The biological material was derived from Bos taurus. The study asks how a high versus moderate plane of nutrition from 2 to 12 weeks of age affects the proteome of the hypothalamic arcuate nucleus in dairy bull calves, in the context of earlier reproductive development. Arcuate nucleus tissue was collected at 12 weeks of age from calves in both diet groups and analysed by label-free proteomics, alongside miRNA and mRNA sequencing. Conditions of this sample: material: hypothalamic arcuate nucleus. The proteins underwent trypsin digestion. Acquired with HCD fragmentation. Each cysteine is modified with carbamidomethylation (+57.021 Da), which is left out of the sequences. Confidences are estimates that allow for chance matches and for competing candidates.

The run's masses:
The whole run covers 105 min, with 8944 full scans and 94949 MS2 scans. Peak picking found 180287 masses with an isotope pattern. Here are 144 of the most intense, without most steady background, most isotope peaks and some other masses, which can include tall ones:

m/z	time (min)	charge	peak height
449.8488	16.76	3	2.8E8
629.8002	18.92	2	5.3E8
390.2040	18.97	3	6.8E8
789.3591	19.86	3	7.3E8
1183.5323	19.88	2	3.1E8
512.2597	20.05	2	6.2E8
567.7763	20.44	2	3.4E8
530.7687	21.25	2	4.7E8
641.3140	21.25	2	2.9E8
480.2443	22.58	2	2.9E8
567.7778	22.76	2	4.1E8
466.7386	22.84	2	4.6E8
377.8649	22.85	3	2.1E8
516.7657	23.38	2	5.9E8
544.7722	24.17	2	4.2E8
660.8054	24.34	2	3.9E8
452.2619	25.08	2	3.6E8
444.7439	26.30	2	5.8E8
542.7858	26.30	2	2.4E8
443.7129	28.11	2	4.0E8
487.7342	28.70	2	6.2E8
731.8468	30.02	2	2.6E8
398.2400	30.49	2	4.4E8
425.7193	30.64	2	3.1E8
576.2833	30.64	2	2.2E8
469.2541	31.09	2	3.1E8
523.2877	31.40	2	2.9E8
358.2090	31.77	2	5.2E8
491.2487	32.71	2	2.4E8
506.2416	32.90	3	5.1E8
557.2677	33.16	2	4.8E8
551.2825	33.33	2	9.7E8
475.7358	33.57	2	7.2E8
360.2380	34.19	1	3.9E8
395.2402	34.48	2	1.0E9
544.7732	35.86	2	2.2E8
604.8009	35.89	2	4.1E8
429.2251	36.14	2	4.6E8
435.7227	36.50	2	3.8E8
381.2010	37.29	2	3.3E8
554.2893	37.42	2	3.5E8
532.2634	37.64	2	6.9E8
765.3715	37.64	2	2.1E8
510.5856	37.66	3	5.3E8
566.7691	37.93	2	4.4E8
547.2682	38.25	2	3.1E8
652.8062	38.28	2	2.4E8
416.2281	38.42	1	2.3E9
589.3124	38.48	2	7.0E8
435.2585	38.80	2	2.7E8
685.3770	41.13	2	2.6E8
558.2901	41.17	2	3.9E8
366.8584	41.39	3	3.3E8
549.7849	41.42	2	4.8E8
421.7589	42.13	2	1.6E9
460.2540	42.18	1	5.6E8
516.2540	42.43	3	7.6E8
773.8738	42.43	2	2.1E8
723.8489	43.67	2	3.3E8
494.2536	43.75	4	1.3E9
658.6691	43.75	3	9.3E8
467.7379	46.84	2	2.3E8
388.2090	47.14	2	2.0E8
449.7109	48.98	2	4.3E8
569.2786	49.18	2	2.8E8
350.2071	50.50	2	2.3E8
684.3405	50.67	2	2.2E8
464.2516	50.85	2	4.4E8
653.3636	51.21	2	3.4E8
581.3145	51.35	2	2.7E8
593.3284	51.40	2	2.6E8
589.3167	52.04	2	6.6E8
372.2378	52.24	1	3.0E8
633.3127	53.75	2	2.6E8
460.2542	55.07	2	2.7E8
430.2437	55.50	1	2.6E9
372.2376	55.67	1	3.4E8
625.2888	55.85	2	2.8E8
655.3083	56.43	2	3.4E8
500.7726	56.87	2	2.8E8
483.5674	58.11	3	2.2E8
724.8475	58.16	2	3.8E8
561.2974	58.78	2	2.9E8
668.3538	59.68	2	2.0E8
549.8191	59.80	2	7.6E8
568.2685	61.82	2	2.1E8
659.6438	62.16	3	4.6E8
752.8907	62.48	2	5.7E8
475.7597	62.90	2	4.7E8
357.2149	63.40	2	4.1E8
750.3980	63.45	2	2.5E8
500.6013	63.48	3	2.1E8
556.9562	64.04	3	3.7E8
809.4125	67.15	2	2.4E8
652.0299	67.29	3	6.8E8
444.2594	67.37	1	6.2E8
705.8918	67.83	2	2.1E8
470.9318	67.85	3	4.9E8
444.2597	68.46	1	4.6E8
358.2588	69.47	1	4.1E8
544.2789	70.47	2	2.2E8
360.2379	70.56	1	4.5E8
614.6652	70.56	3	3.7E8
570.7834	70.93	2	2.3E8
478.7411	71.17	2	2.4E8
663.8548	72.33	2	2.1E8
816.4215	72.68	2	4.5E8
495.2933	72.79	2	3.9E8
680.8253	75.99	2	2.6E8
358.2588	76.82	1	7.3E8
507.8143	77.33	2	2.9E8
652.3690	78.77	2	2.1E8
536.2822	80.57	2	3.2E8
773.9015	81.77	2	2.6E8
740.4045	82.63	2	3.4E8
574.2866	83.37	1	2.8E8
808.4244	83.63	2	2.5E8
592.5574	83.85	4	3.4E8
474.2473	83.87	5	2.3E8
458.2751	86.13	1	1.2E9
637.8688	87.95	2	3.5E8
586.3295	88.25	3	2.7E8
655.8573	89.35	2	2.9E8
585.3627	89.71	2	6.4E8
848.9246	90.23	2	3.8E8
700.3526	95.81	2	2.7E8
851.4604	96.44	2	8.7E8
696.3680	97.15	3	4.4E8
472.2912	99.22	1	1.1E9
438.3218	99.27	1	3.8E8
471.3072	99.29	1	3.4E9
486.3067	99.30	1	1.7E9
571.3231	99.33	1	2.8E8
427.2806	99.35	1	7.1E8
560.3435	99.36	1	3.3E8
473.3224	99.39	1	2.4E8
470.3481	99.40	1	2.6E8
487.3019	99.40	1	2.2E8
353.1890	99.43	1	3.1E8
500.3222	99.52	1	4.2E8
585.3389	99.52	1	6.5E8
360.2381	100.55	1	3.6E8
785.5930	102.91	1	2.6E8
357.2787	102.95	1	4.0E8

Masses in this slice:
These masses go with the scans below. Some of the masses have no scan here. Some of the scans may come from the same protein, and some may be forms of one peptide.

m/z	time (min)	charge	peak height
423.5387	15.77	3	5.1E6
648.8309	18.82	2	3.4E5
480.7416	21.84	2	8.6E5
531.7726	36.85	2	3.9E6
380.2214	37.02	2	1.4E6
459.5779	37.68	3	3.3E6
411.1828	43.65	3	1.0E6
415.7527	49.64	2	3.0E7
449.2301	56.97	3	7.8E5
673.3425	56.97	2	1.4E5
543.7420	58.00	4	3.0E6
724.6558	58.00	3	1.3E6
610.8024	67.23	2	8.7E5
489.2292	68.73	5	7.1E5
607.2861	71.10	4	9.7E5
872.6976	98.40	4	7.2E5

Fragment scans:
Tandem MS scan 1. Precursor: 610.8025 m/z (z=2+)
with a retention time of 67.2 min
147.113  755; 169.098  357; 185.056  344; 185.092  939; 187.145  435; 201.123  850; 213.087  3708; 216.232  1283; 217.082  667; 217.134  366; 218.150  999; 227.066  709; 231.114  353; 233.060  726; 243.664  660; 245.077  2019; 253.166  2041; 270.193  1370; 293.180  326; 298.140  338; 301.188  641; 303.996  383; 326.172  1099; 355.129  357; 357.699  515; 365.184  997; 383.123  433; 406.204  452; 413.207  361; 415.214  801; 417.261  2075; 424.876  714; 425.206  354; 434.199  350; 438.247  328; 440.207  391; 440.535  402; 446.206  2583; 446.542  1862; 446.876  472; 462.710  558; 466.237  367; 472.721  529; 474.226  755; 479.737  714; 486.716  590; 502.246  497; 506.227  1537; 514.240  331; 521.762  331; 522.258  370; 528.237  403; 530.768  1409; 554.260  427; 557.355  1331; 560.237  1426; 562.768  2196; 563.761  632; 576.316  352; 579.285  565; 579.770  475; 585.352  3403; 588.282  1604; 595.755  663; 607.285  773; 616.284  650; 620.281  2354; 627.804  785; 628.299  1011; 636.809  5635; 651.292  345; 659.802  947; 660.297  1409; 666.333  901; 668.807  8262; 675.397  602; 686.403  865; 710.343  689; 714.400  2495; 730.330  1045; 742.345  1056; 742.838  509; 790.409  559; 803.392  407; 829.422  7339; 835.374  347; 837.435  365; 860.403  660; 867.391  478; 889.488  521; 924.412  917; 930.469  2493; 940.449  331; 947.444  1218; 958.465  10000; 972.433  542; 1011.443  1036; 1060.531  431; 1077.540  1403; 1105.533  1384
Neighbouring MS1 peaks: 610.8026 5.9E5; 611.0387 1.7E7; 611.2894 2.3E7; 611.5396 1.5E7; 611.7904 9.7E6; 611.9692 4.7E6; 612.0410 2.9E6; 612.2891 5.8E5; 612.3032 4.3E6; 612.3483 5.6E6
Assignments: y9++ = 554.260, b2 +LR = 270.193, b3 +F = 417.261, b5 +PA = 585.352, b5++ = 293.180, b6 +E = 714.400, b6++ = 357.699, b7 +D = 829.422, b7++ = 415.214, b8 +E = 958.465, b8++ = 479.737, b9 +F = 1105.533, b2-NH3 = 253.166, b8-H2O = 940.449, a5 = 557.355, a6 = 686.403, a8 = 930.469, a9 = 1077.540, int. PAE = 298.140
Candidate sequences: {"LRFPAEDEFP": "high"}
From: Creatine kinase B-type (CKB, Q5EA61)

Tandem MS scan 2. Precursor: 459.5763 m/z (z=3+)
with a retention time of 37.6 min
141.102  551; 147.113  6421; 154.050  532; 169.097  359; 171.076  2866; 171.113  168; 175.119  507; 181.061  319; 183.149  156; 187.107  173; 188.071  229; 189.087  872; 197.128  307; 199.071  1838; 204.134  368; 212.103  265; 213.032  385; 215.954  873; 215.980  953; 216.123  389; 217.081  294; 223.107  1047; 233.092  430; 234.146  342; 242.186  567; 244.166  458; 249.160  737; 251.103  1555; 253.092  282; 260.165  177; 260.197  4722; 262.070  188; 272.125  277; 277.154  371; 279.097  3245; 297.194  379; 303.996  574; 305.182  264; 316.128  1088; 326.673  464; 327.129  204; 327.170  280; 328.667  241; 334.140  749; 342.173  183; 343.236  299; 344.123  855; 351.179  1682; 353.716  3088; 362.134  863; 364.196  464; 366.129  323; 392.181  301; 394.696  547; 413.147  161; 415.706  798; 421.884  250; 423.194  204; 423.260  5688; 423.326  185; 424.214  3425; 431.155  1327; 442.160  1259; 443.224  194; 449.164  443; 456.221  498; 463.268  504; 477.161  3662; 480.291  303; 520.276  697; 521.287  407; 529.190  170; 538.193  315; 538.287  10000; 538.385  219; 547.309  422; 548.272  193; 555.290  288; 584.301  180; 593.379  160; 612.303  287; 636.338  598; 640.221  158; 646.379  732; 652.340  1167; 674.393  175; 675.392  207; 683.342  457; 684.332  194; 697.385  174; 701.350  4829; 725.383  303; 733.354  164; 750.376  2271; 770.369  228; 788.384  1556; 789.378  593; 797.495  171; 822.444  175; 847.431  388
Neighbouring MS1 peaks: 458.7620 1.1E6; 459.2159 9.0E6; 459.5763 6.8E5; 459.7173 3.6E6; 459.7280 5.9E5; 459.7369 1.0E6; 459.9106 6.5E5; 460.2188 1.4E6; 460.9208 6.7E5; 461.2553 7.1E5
Assignments: y1 +K = 147.113, y2 +G = 204.134, y4 +HD = 456.221, y5 +V = 555.290, y6 +P = 652.340, y6++ = 326.673, y12+++ = 421.884, b6 = 612.303, b7 +L = 725.383, b8 +P = 822.444, y2-NH3 = 187.107, a2 = 183.149, a6 = 584.301, a7 = 697.385
Candidate sequences: {"LPTQDGLPVHDGK": "fairly high"}
From: heme oxygenase (biliverdin-producing) (HMOX2, F1MTY9)
Likely also present: DGVVEITGK (2+), giving b3 = 272.125, y3 = 305.182, y5 = 547.309, y6 = 646.379

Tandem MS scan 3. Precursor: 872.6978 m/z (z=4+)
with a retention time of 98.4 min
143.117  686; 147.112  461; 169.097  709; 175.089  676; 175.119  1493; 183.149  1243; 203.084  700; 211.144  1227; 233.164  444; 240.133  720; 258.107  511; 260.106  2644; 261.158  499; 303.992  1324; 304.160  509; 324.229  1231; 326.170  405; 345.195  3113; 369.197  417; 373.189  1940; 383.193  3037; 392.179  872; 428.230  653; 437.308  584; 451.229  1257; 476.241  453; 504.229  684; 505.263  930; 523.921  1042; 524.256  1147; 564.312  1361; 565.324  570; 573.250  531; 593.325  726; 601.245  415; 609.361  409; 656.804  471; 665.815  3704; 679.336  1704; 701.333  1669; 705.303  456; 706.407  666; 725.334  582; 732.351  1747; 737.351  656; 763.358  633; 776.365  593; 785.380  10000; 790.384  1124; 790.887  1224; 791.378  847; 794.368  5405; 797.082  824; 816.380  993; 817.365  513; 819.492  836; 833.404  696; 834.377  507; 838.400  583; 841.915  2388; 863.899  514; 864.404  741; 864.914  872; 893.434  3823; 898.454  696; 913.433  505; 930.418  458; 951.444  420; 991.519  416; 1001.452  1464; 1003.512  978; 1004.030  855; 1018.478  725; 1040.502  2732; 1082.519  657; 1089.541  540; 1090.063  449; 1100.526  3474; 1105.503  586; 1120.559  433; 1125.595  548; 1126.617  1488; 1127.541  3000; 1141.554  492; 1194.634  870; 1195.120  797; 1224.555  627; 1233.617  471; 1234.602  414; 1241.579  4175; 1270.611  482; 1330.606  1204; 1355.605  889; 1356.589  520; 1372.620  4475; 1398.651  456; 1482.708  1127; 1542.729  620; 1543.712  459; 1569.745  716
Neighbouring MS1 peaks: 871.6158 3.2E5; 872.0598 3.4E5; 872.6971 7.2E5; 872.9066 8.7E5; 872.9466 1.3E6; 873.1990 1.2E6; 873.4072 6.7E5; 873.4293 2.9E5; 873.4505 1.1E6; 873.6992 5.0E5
Assignments: y1 +R = 175.119, y3 +GH = 369.197, y6 +PHE = 732.351, y7 +T = 833.404, y10 +GGA = 1018.478, y11 +S = 1105.503, y13 +PQ = 1330.606, y13++ = 665.815, y14++ +A = 701.333, y16 +PA = 1569.745, y16++ = 785.380, y16+++ = 523.921, y17++ +L = 841.915, y18++ +L = 898.454, y20++ +PL = 1003.512, y22++ +GD = 1089.541, y24++ +PL = 1194.634, b2 +LF = 261.158, b7 = 816.380, b9 +GG = 930.418, b10 +A = 1001.452, b11 +V = 1100.526, b15 = 1482.708, y13-H2O++ = 656.804, y16-H2O++ = 776.365, b11-H2O = 1082.519, a2 = 233.164, int. PAA = 240.133, int. PLL = 324.229, int. PDL = 326.170, int. PDLG = 383.193, int. PLLL = 437.308, int. PLGDPL = 593.325, y16+++ isotope = 524.256
Candidate sequences: {"LFDDPDLGGAVPLGDPLLLPAAPQSGGATPHEGHR": "high"}
From: HCLS1-binding protein 3 (HS1BP3, A0A3Q1NI16)

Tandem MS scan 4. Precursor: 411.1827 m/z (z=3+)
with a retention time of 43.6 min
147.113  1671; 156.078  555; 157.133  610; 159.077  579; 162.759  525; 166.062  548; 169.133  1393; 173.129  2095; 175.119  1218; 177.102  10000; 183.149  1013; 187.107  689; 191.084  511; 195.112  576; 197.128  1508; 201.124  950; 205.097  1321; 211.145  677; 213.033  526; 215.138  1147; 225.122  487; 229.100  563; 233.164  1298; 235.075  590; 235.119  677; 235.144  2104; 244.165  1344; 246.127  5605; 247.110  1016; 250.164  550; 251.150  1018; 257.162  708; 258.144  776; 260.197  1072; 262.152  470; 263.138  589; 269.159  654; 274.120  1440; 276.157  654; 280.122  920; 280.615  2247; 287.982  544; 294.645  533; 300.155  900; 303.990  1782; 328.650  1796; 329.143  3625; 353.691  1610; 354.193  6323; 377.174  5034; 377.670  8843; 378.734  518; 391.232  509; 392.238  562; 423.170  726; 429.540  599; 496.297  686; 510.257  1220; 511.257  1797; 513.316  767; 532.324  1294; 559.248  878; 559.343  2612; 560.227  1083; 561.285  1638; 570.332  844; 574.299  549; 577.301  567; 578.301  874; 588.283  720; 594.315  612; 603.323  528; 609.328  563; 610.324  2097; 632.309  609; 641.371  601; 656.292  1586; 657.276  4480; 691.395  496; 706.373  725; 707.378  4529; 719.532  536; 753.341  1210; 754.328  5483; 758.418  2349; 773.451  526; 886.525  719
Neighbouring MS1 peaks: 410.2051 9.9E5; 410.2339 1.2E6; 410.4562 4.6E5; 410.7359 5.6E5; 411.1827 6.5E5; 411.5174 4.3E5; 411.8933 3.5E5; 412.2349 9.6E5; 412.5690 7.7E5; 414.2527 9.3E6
Assignments: -
Candidate sequences: not identified

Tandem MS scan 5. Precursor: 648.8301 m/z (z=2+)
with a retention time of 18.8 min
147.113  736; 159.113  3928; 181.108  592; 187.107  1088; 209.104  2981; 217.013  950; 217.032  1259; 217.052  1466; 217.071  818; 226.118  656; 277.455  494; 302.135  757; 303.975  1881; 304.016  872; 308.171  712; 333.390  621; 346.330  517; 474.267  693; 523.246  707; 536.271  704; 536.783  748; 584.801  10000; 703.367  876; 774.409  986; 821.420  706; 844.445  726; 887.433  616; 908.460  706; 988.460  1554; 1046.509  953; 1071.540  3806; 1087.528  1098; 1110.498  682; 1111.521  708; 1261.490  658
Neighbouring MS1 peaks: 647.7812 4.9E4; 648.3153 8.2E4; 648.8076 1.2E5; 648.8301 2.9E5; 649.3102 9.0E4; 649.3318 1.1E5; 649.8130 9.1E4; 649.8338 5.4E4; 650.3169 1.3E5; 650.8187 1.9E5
Assignments: y1 +K = 147.113, y6 = 703.367, y7 +A = 774.409, y10 +PEA = 1071.540, y10++ = 536.271, y11++ +P = 584.801, b3 +AGP = 226.118, b6 +PEA = 523.246
Candidate sequences: {"AGPPEAAATQQQK": "fairly high"}
From: HCLS1-binding protein 3 (HS1BP3, A0A3Q1NI16)

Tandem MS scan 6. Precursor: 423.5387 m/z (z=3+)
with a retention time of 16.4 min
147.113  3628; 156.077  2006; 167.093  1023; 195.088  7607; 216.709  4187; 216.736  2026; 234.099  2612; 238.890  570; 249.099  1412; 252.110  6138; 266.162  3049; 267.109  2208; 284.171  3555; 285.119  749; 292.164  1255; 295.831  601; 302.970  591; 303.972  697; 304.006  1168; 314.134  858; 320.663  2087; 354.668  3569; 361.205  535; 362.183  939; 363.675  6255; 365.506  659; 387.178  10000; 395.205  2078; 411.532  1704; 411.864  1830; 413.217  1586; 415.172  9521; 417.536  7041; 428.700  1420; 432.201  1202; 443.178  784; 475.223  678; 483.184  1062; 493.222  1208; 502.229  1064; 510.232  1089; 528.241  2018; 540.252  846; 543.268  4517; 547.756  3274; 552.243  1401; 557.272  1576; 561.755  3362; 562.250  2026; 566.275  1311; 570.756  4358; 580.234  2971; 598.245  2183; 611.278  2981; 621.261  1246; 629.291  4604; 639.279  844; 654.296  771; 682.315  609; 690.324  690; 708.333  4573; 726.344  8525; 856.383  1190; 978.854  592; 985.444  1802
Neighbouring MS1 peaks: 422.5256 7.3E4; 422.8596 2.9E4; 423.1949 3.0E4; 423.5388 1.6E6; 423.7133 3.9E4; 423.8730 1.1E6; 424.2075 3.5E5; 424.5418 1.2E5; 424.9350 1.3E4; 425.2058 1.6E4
Assignments: y1 +K = 147.113, y2 +H = 284.171, y3 +E = 413.217, y4 +D = 528.241, y5 +T = 629.291, y6 +P = 726.344, y6++ = 363.675, y10++ = 566.275, b2 +HG = 195.088, b3 +G = 252.110, b4 +Y = 415.172, b5 +K = 543.268, b6++ +P = 320.663, b8++ +TD = 428.700, b9 +E = 985.444, b9++ = 493.222, b10++ +H = 561.755, y2-H2O = 266.162, y3-H2O = 395.205, y4-H2O = 510.232, y5-H2O = 611.278, y6-H2O = 708.333, y6-H2O++ = 354.668, y10-H2O++ = 557.272, b3-H2O = 234.099, b7-H2O++ = 362.183, a2 = 167.093, a4 = 387.178, prec-H2O+++ = 417.536, int. EH-H2O = 249.099, int. EH = 267.109, int. YK = 292.164, int. PTD = 314.134, int. PTDE = 443.178, int. TDEH = 483.184, int. PTDEH = 580.234
Candidate sequences: {"HGGYKPTDEHK": "high"}
From: Creatine kinase B-type (CKB, Q5EA61)

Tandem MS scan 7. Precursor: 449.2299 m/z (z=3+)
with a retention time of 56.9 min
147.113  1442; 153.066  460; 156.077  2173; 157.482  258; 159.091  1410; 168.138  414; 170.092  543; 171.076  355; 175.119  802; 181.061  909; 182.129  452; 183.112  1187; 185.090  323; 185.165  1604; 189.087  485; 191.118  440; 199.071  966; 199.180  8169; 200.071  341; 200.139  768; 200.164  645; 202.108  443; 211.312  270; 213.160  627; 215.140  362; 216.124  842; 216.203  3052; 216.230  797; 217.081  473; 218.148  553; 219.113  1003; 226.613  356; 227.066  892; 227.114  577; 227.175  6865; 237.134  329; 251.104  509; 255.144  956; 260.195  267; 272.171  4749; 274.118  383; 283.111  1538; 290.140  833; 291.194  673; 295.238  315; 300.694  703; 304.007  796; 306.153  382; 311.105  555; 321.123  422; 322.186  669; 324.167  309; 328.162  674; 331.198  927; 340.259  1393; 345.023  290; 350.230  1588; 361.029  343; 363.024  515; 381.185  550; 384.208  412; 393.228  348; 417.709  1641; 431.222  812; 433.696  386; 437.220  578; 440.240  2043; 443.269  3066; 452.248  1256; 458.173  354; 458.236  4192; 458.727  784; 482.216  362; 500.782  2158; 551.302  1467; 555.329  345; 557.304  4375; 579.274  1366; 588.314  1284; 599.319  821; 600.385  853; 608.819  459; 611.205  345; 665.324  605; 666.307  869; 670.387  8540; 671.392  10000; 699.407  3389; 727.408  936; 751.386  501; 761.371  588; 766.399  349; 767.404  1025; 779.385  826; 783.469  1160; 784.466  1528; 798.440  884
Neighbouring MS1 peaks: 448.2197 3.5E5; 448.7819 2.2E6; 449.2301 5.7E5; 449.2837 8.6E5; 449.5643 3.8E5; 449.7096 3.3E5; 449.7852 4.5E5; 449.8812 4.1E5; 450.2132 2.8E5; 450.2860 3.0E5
Assignments: y1 +K = 147.113, y3 +PS = 331.198, y5 +RL = 600.385, y5++ = 300.694, y6++ +V = 350.230, y7++ +W = 443.269, y8++ +D = 500.782, y9++ +T = 551.302, y10++ +D = 608.819, b2-H2O = 227.066, a2 = 217.081, imm. W = 159.091
Candidate sequences: {"EDTDWVRLPSK": "fairly high"}
From: Protein canopy homolog 3 (CNPY3, Q0P5N1)

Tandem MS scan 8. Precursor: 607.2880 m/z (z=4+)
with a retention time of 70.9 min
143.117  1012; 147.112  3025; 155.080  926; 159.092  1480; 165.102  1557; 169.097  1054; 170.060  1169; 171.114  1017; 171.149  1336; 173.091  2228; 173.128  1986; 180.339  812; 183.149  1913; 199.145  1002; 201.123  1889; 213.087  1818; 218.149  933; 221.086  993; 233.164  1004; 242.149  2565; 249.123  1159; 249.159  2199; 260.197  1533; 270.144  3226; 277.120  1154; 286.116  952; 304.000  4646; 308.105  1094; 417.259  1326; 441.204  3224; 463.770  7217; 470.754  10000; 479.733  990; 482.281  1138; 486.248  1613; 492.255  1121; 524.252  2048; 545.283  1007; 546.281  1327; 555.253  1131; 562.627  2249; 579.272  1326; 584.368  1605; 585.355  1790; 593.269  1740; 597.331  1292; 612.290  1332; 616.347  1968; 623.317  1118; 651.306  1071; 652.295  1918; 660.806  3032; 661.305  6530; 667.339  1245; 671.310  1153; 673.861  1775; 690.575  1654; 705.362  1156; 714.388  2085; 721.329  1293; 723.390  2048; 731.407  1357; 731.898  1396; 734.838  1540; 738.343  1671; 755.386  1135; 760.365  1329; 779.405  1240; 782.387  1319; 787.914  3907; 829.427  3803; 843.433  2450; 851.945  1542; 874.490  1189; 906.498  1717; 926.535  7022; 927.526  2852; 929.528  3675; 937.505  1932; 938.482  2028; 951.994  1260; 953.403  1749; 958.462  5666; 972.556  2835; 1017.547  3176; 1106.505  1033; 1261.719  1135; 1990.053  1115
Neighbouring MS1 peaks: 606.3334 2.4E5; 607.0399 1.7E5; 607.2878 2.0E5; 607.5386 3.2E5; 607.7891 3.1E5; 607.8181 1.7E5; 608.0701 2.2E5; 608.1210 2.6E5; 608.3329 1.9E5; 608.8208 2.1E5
Relative to scan 1, the neutral mass is about 1205.53 Da heavier. Recurring here: that scan's b3, b5, b6, b7, b8 and b8++.
Assignments: y1 +K = 147.112, y2 +A = 218.149, y4 +HM = 486.248, y10++ = 555.253, y12++ +PD = 661.305, y12+++ = 441.204, y13++ +F = 734.838, b3 +LRF = 417.259, b5 +PA = 585.355, b6 +E = 714.388, b7 +D = 829.427, b8 +E = 958.462, b8++ = 479.733, y2-NH3 = 201.123, y12-H2O++ = 652.295
Candidate sequences: {"LRFPAEDEFPDLSGHNN[+0.9840]HMAK": "low", "LRFPAEDEFPDLSGHN[+0.9840]NHMAK": "very low"}
The site of the modification is ambiguous.
From: Creatine kinase B-type (CKB, Q5EA61)

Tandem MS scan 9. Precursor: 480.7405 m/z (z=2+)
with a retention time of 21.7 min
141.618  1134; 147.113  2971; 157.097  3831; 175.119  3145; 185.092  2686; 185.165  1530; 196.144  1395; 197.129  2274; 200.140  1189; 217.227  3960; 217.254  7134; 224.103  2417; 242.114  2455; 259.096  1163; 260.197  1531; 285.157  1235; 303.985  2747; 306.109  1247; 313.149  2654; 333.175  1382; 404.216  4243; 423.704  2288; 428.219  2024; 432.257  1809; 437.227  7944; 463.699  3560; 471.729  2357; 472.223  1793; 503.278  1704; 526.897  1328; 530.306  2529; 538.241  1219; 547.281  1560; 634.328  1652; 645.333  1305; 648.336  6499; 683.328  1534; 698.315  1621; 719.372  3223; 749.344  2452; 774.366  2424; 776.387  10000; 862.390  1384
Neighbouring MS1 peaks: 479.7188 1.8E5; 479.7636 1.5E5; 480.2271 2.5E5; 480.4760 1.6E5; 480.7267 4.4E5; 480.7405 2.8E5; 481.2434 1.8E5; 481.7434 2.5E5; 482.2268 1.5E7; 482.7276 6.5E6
Assignments: y1 +R = 175.119, y4 +LSG = 432.257, y5 +D = 547.281, y6 +T = 648.336, y7 +A = 719.372, y8 +G = 776.387, y9++ +P = 437.227, b2 +SP = 185.092, b3 +G = 242.114, b4 +A = 313.149, y9-H2O++ = 428.219, b3-H2O = 224.103, a2 = 157.097, a4 = 285.157, prec-H2O++ = 471.729, prec-NH3++ = 472.223
Candidate sequences: {"SPGATDLSGR": "high"}
From: HCLS1-binding protein 3 (HS1BP3, A0A3Q1NI16)

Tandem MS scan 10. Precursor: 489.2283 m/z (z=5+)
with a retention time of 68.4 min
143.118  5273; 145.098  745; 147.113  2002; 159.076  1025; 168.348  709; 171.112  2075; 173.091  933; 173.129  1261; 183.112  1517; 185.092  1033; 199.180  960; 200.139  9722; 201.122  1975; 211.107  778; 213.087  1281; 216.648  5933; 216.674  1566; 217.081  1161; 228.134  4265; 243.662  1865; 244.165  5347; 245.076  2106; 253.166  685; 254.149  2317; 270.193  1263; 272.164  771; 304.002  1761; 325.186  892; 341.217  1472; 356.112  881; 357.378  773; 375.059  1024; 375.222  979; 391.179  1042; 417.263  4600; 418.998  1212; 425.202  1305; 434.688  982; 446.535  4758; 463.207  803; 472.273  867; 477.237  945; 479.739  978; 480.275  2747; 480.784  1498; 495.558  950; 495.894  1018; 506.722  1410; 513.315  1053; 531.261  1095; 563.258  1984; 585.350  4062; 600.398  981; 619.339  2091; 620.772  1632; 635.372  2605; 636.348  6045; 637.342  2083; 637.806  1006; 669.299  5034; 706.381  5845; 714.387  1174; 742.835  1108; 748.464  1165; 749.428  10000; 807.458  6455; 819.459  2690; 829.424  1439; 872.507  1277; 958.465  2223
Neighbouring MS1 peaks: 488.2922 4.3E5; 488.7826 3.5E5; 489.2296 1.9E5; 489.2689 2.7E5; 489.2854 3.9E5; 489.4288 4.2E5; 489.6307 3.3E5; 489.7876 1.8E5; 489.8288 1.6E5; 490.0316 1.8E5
Relative to scan 1, the neutral mass is about 1221.51 Da heavier. The peaks in common include scan 1's b2, b3, b5, b6, b7, b8 and b8++.
Assignments: y1 +K = 147.113, y7++ = 434.688, y8++ +G = 463.207, y9++ +S = 506.722, y10++ +L = 563.258, y11++ +D = 620.772, y12++ +P = 669.299, y12+++ = 446.535, y13++ +F = 742.835, y13+++ = 495.558, b2 +LR = 270.193, b3 +F = 417.263, b5 +PA = 585.350, b6 +E = 714.387, b7 +D = 829.424, b8 +E = 958.465, b8++ = 479.739, y2-H2O = 200.139, y2-NH3 = 201.122, y10-CH4SO++ = 531.261, b2-NH3 = 253.166, y13+++ isotope = 495.894
Candidate sequences: {"LRFPAEDEFPDLSGHN[+0.9840]NHM[+15.9949]AK": "low", "LRFPAEDEFPDLSGHNN[+0.9840]HM[+15.9949]AK": "low"}
The site of the modification is ambiguous.
From: Creatine kinase B-type (CKB, Q5EA61)

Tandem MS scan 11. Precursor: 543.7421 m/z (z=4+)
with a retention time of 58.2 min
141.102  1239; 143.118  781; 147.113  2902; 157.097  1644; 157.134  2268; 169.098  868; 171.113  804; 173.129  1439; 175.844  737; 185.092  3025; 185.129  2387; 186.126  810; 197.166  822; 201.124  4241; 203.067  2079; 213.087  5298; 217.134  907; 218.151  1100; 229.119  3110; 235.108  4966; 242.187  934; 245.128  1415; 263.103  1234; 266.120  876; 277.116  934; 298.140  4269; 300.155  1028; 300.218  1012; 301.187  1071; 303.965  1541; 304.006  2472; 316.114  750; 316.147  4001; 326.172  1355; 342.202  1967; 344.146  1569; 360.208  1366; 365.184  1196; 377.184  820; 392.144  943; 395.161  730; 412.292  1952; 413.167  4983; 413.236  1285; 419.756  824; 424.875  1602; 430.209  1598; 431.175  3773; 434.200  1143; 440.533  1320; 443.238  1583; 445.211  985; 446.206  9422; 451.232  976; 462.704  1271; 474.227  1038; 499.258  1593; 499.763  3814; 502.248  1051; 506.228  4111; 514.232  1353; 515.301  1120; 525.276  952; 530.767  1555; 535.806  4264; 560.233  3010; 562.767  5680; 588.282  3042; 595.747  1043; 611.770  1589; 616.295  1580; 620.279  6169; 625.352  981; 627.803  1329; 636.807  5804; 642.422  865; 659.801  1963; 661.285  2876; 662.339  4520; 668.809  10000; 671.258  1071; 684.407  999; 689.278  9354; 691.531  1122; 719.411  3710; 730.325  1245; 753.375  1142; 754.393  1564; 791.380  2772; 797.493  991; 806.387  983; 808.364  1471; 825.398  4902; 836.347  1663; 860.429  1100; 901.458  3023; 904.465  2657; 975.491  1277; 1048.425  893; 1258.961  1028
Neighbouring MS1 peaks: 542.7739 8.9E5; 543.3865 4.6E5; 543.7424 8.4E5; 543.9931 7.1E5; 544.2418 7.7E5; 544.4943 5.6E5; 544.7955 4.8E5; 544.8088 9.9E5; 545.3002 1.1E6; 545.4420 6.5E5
Assignments: y1 +K = 147.113, y2 +A = 218.151, y3 +M[+15.9949] = 365.184, y4 +H = 502.248, y5 +N = 616.295, y6 +N = 730.325, y7++ +H = 434.200, y8++ +G = 462.704, y9++ +S = 506.228, y10++ +L = 562.767, y11++ +D = 620.279, y12++ +P = 668.809, y12+++ = 446.206, b2 +FP = 245.128, b4 +AE = 445.211, b5 +D = 560.233, b6 +E = 689.278, b7 +F = 836.347, b9 +PD = 1048.425, y2-NH3 = 201.124, y3-CH4SO = 301.187, y9-CH4SO++ = 474.227, y10-CH4SO++ = 530.767, y11-CH4SO++ = 588.282, y11-NH3++ = 611.770, y12-CH4SO++ = 636.807, y12-H2O++ = 659.801, b6-H2O = 671.258, a2 = 217.134, a6 = 661.285, int. PAE = 298.140, int. AED = 316.114, int. PDL = 326.172, int. DEF = 392.144, int. PAED = 413.167
Candidate sequences: {"FPAEDEFPDLSGHNNHM[+15.9949]AK": "high"}
From: Creatine kinase B-type (CKB, Q5EA61)

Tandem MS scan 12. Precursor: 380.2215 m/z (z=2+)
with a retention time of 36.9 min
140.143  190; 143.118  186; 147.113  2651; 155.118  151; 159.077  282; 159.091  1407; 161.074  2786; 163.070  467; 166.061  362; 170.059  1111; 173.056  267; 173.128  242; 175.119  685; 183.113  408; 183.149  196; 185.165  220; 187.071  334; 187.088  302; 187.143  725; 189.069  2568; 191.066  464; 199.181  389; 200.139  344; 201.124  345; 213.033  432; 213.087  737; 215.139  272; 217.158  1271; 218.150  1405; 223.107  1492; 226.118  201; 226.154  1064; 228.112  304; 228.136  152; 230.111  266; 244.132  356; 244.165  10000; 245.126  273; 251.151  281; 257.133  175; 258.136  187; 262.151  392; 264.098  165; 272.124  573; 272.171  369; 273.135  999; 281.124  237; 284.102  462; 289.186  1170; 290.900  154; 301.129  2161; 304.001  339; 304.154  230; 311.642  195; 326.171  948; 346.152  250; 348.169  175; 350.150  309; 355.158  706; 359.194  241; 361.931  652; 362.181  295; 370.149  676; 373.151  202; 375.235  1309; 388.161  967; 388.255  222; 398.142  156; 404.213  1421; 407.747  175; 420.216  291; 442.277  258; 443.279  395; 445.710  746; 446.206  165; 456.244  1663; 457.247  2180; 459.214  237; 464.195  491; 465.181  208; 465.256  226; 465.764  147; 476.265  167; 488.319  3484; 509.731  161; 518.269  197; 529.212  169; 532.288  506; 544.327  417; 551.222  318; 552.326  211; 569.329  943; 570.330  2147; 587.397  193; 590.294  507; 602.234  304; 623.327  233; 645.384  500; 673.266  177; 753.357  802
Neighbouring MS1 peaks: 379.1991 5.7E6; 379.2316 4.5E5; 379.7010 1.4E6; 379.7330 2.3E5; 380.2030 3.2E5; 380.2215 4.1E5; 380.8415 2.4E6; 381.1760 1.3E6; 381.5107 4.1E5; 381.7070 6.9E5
Assignments: y1 +R = 175.119, y2 +S = 262.151, y3 +L = 375.235, y4 +L = 488.319, b2 +DG = 173.056, b3 +V = 272.124, y2-NH3 = 245.126, a3 = 244.132
Candidate sequences: {"DGVLLSR": "fairly high"}
From: Tetraspanin-18 (TSPAN18, Q58CY8)
Likely also present: SYHYWDAAK (3+), giving y1 = 147.113, y2 = 218.150, y3 = 289.186, b3 = 388.161, y4 = 404.213, b4 = 551.222, y5 = 590.294, y6 = 753.357

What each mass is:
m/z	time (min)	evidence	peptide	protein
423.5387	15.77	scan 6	HGGYKPTDEHK	CKB
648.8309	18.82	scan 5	AGPPEAAATQQQK	HS1BP3
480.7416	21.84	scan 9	SPGATDLSGR	HS1BP3
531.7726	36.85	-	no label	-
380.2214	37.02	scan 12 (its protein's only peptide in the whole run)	DGVLLSR	TSPAN18 (rests on one peptide)
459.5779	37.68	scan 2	LPTQDGLPVHDGK	HMOX2
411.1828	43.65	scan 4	no label	-
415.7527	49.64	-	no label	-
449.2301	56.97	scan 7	EDTDWVRLPSK	CNPY3
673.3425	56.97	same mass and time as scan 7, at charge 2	EDTDWVRLPSK	CNPY3
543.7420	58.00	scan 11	FPAEDEFPDLSGHNNHM[+15.9949]AK	CKB
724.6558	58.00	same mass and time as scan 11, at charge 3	FPAEDEFPDLSGHNNHM[+15.9949]AK	CKB
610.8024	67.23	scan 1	LRFPAEDEFP	CKB
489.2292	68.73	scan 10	LRFPAEDEFPDLSGHN[+0.9840]NHM[+15.9949]AK (site uncertain)	CKB
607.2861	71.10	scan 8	LRFPAEDEFPDLSGHNN[+0.9840]HMAK (site uncertain)	CKB
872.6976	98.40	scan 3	LFDDPDLGGAVPLGDPLLLPAAPQSGGATPHEGHR	HS1BP3

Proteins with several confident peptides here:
- Scans 1, 6, 8, 10 and 11: 4 peptides of Creatine kinase B-type (CKB, Q5EA61). These scans cover residues 12-32 and 97-107 of its 381 residues.
- Scans 3, 5 and 9: 3 peptides of HCLS1-binding protein 3 (HS1BP3, A0A3Q1NI16). These scans cover residues 159-168, 285-319 and 372-384 of its 415 residues.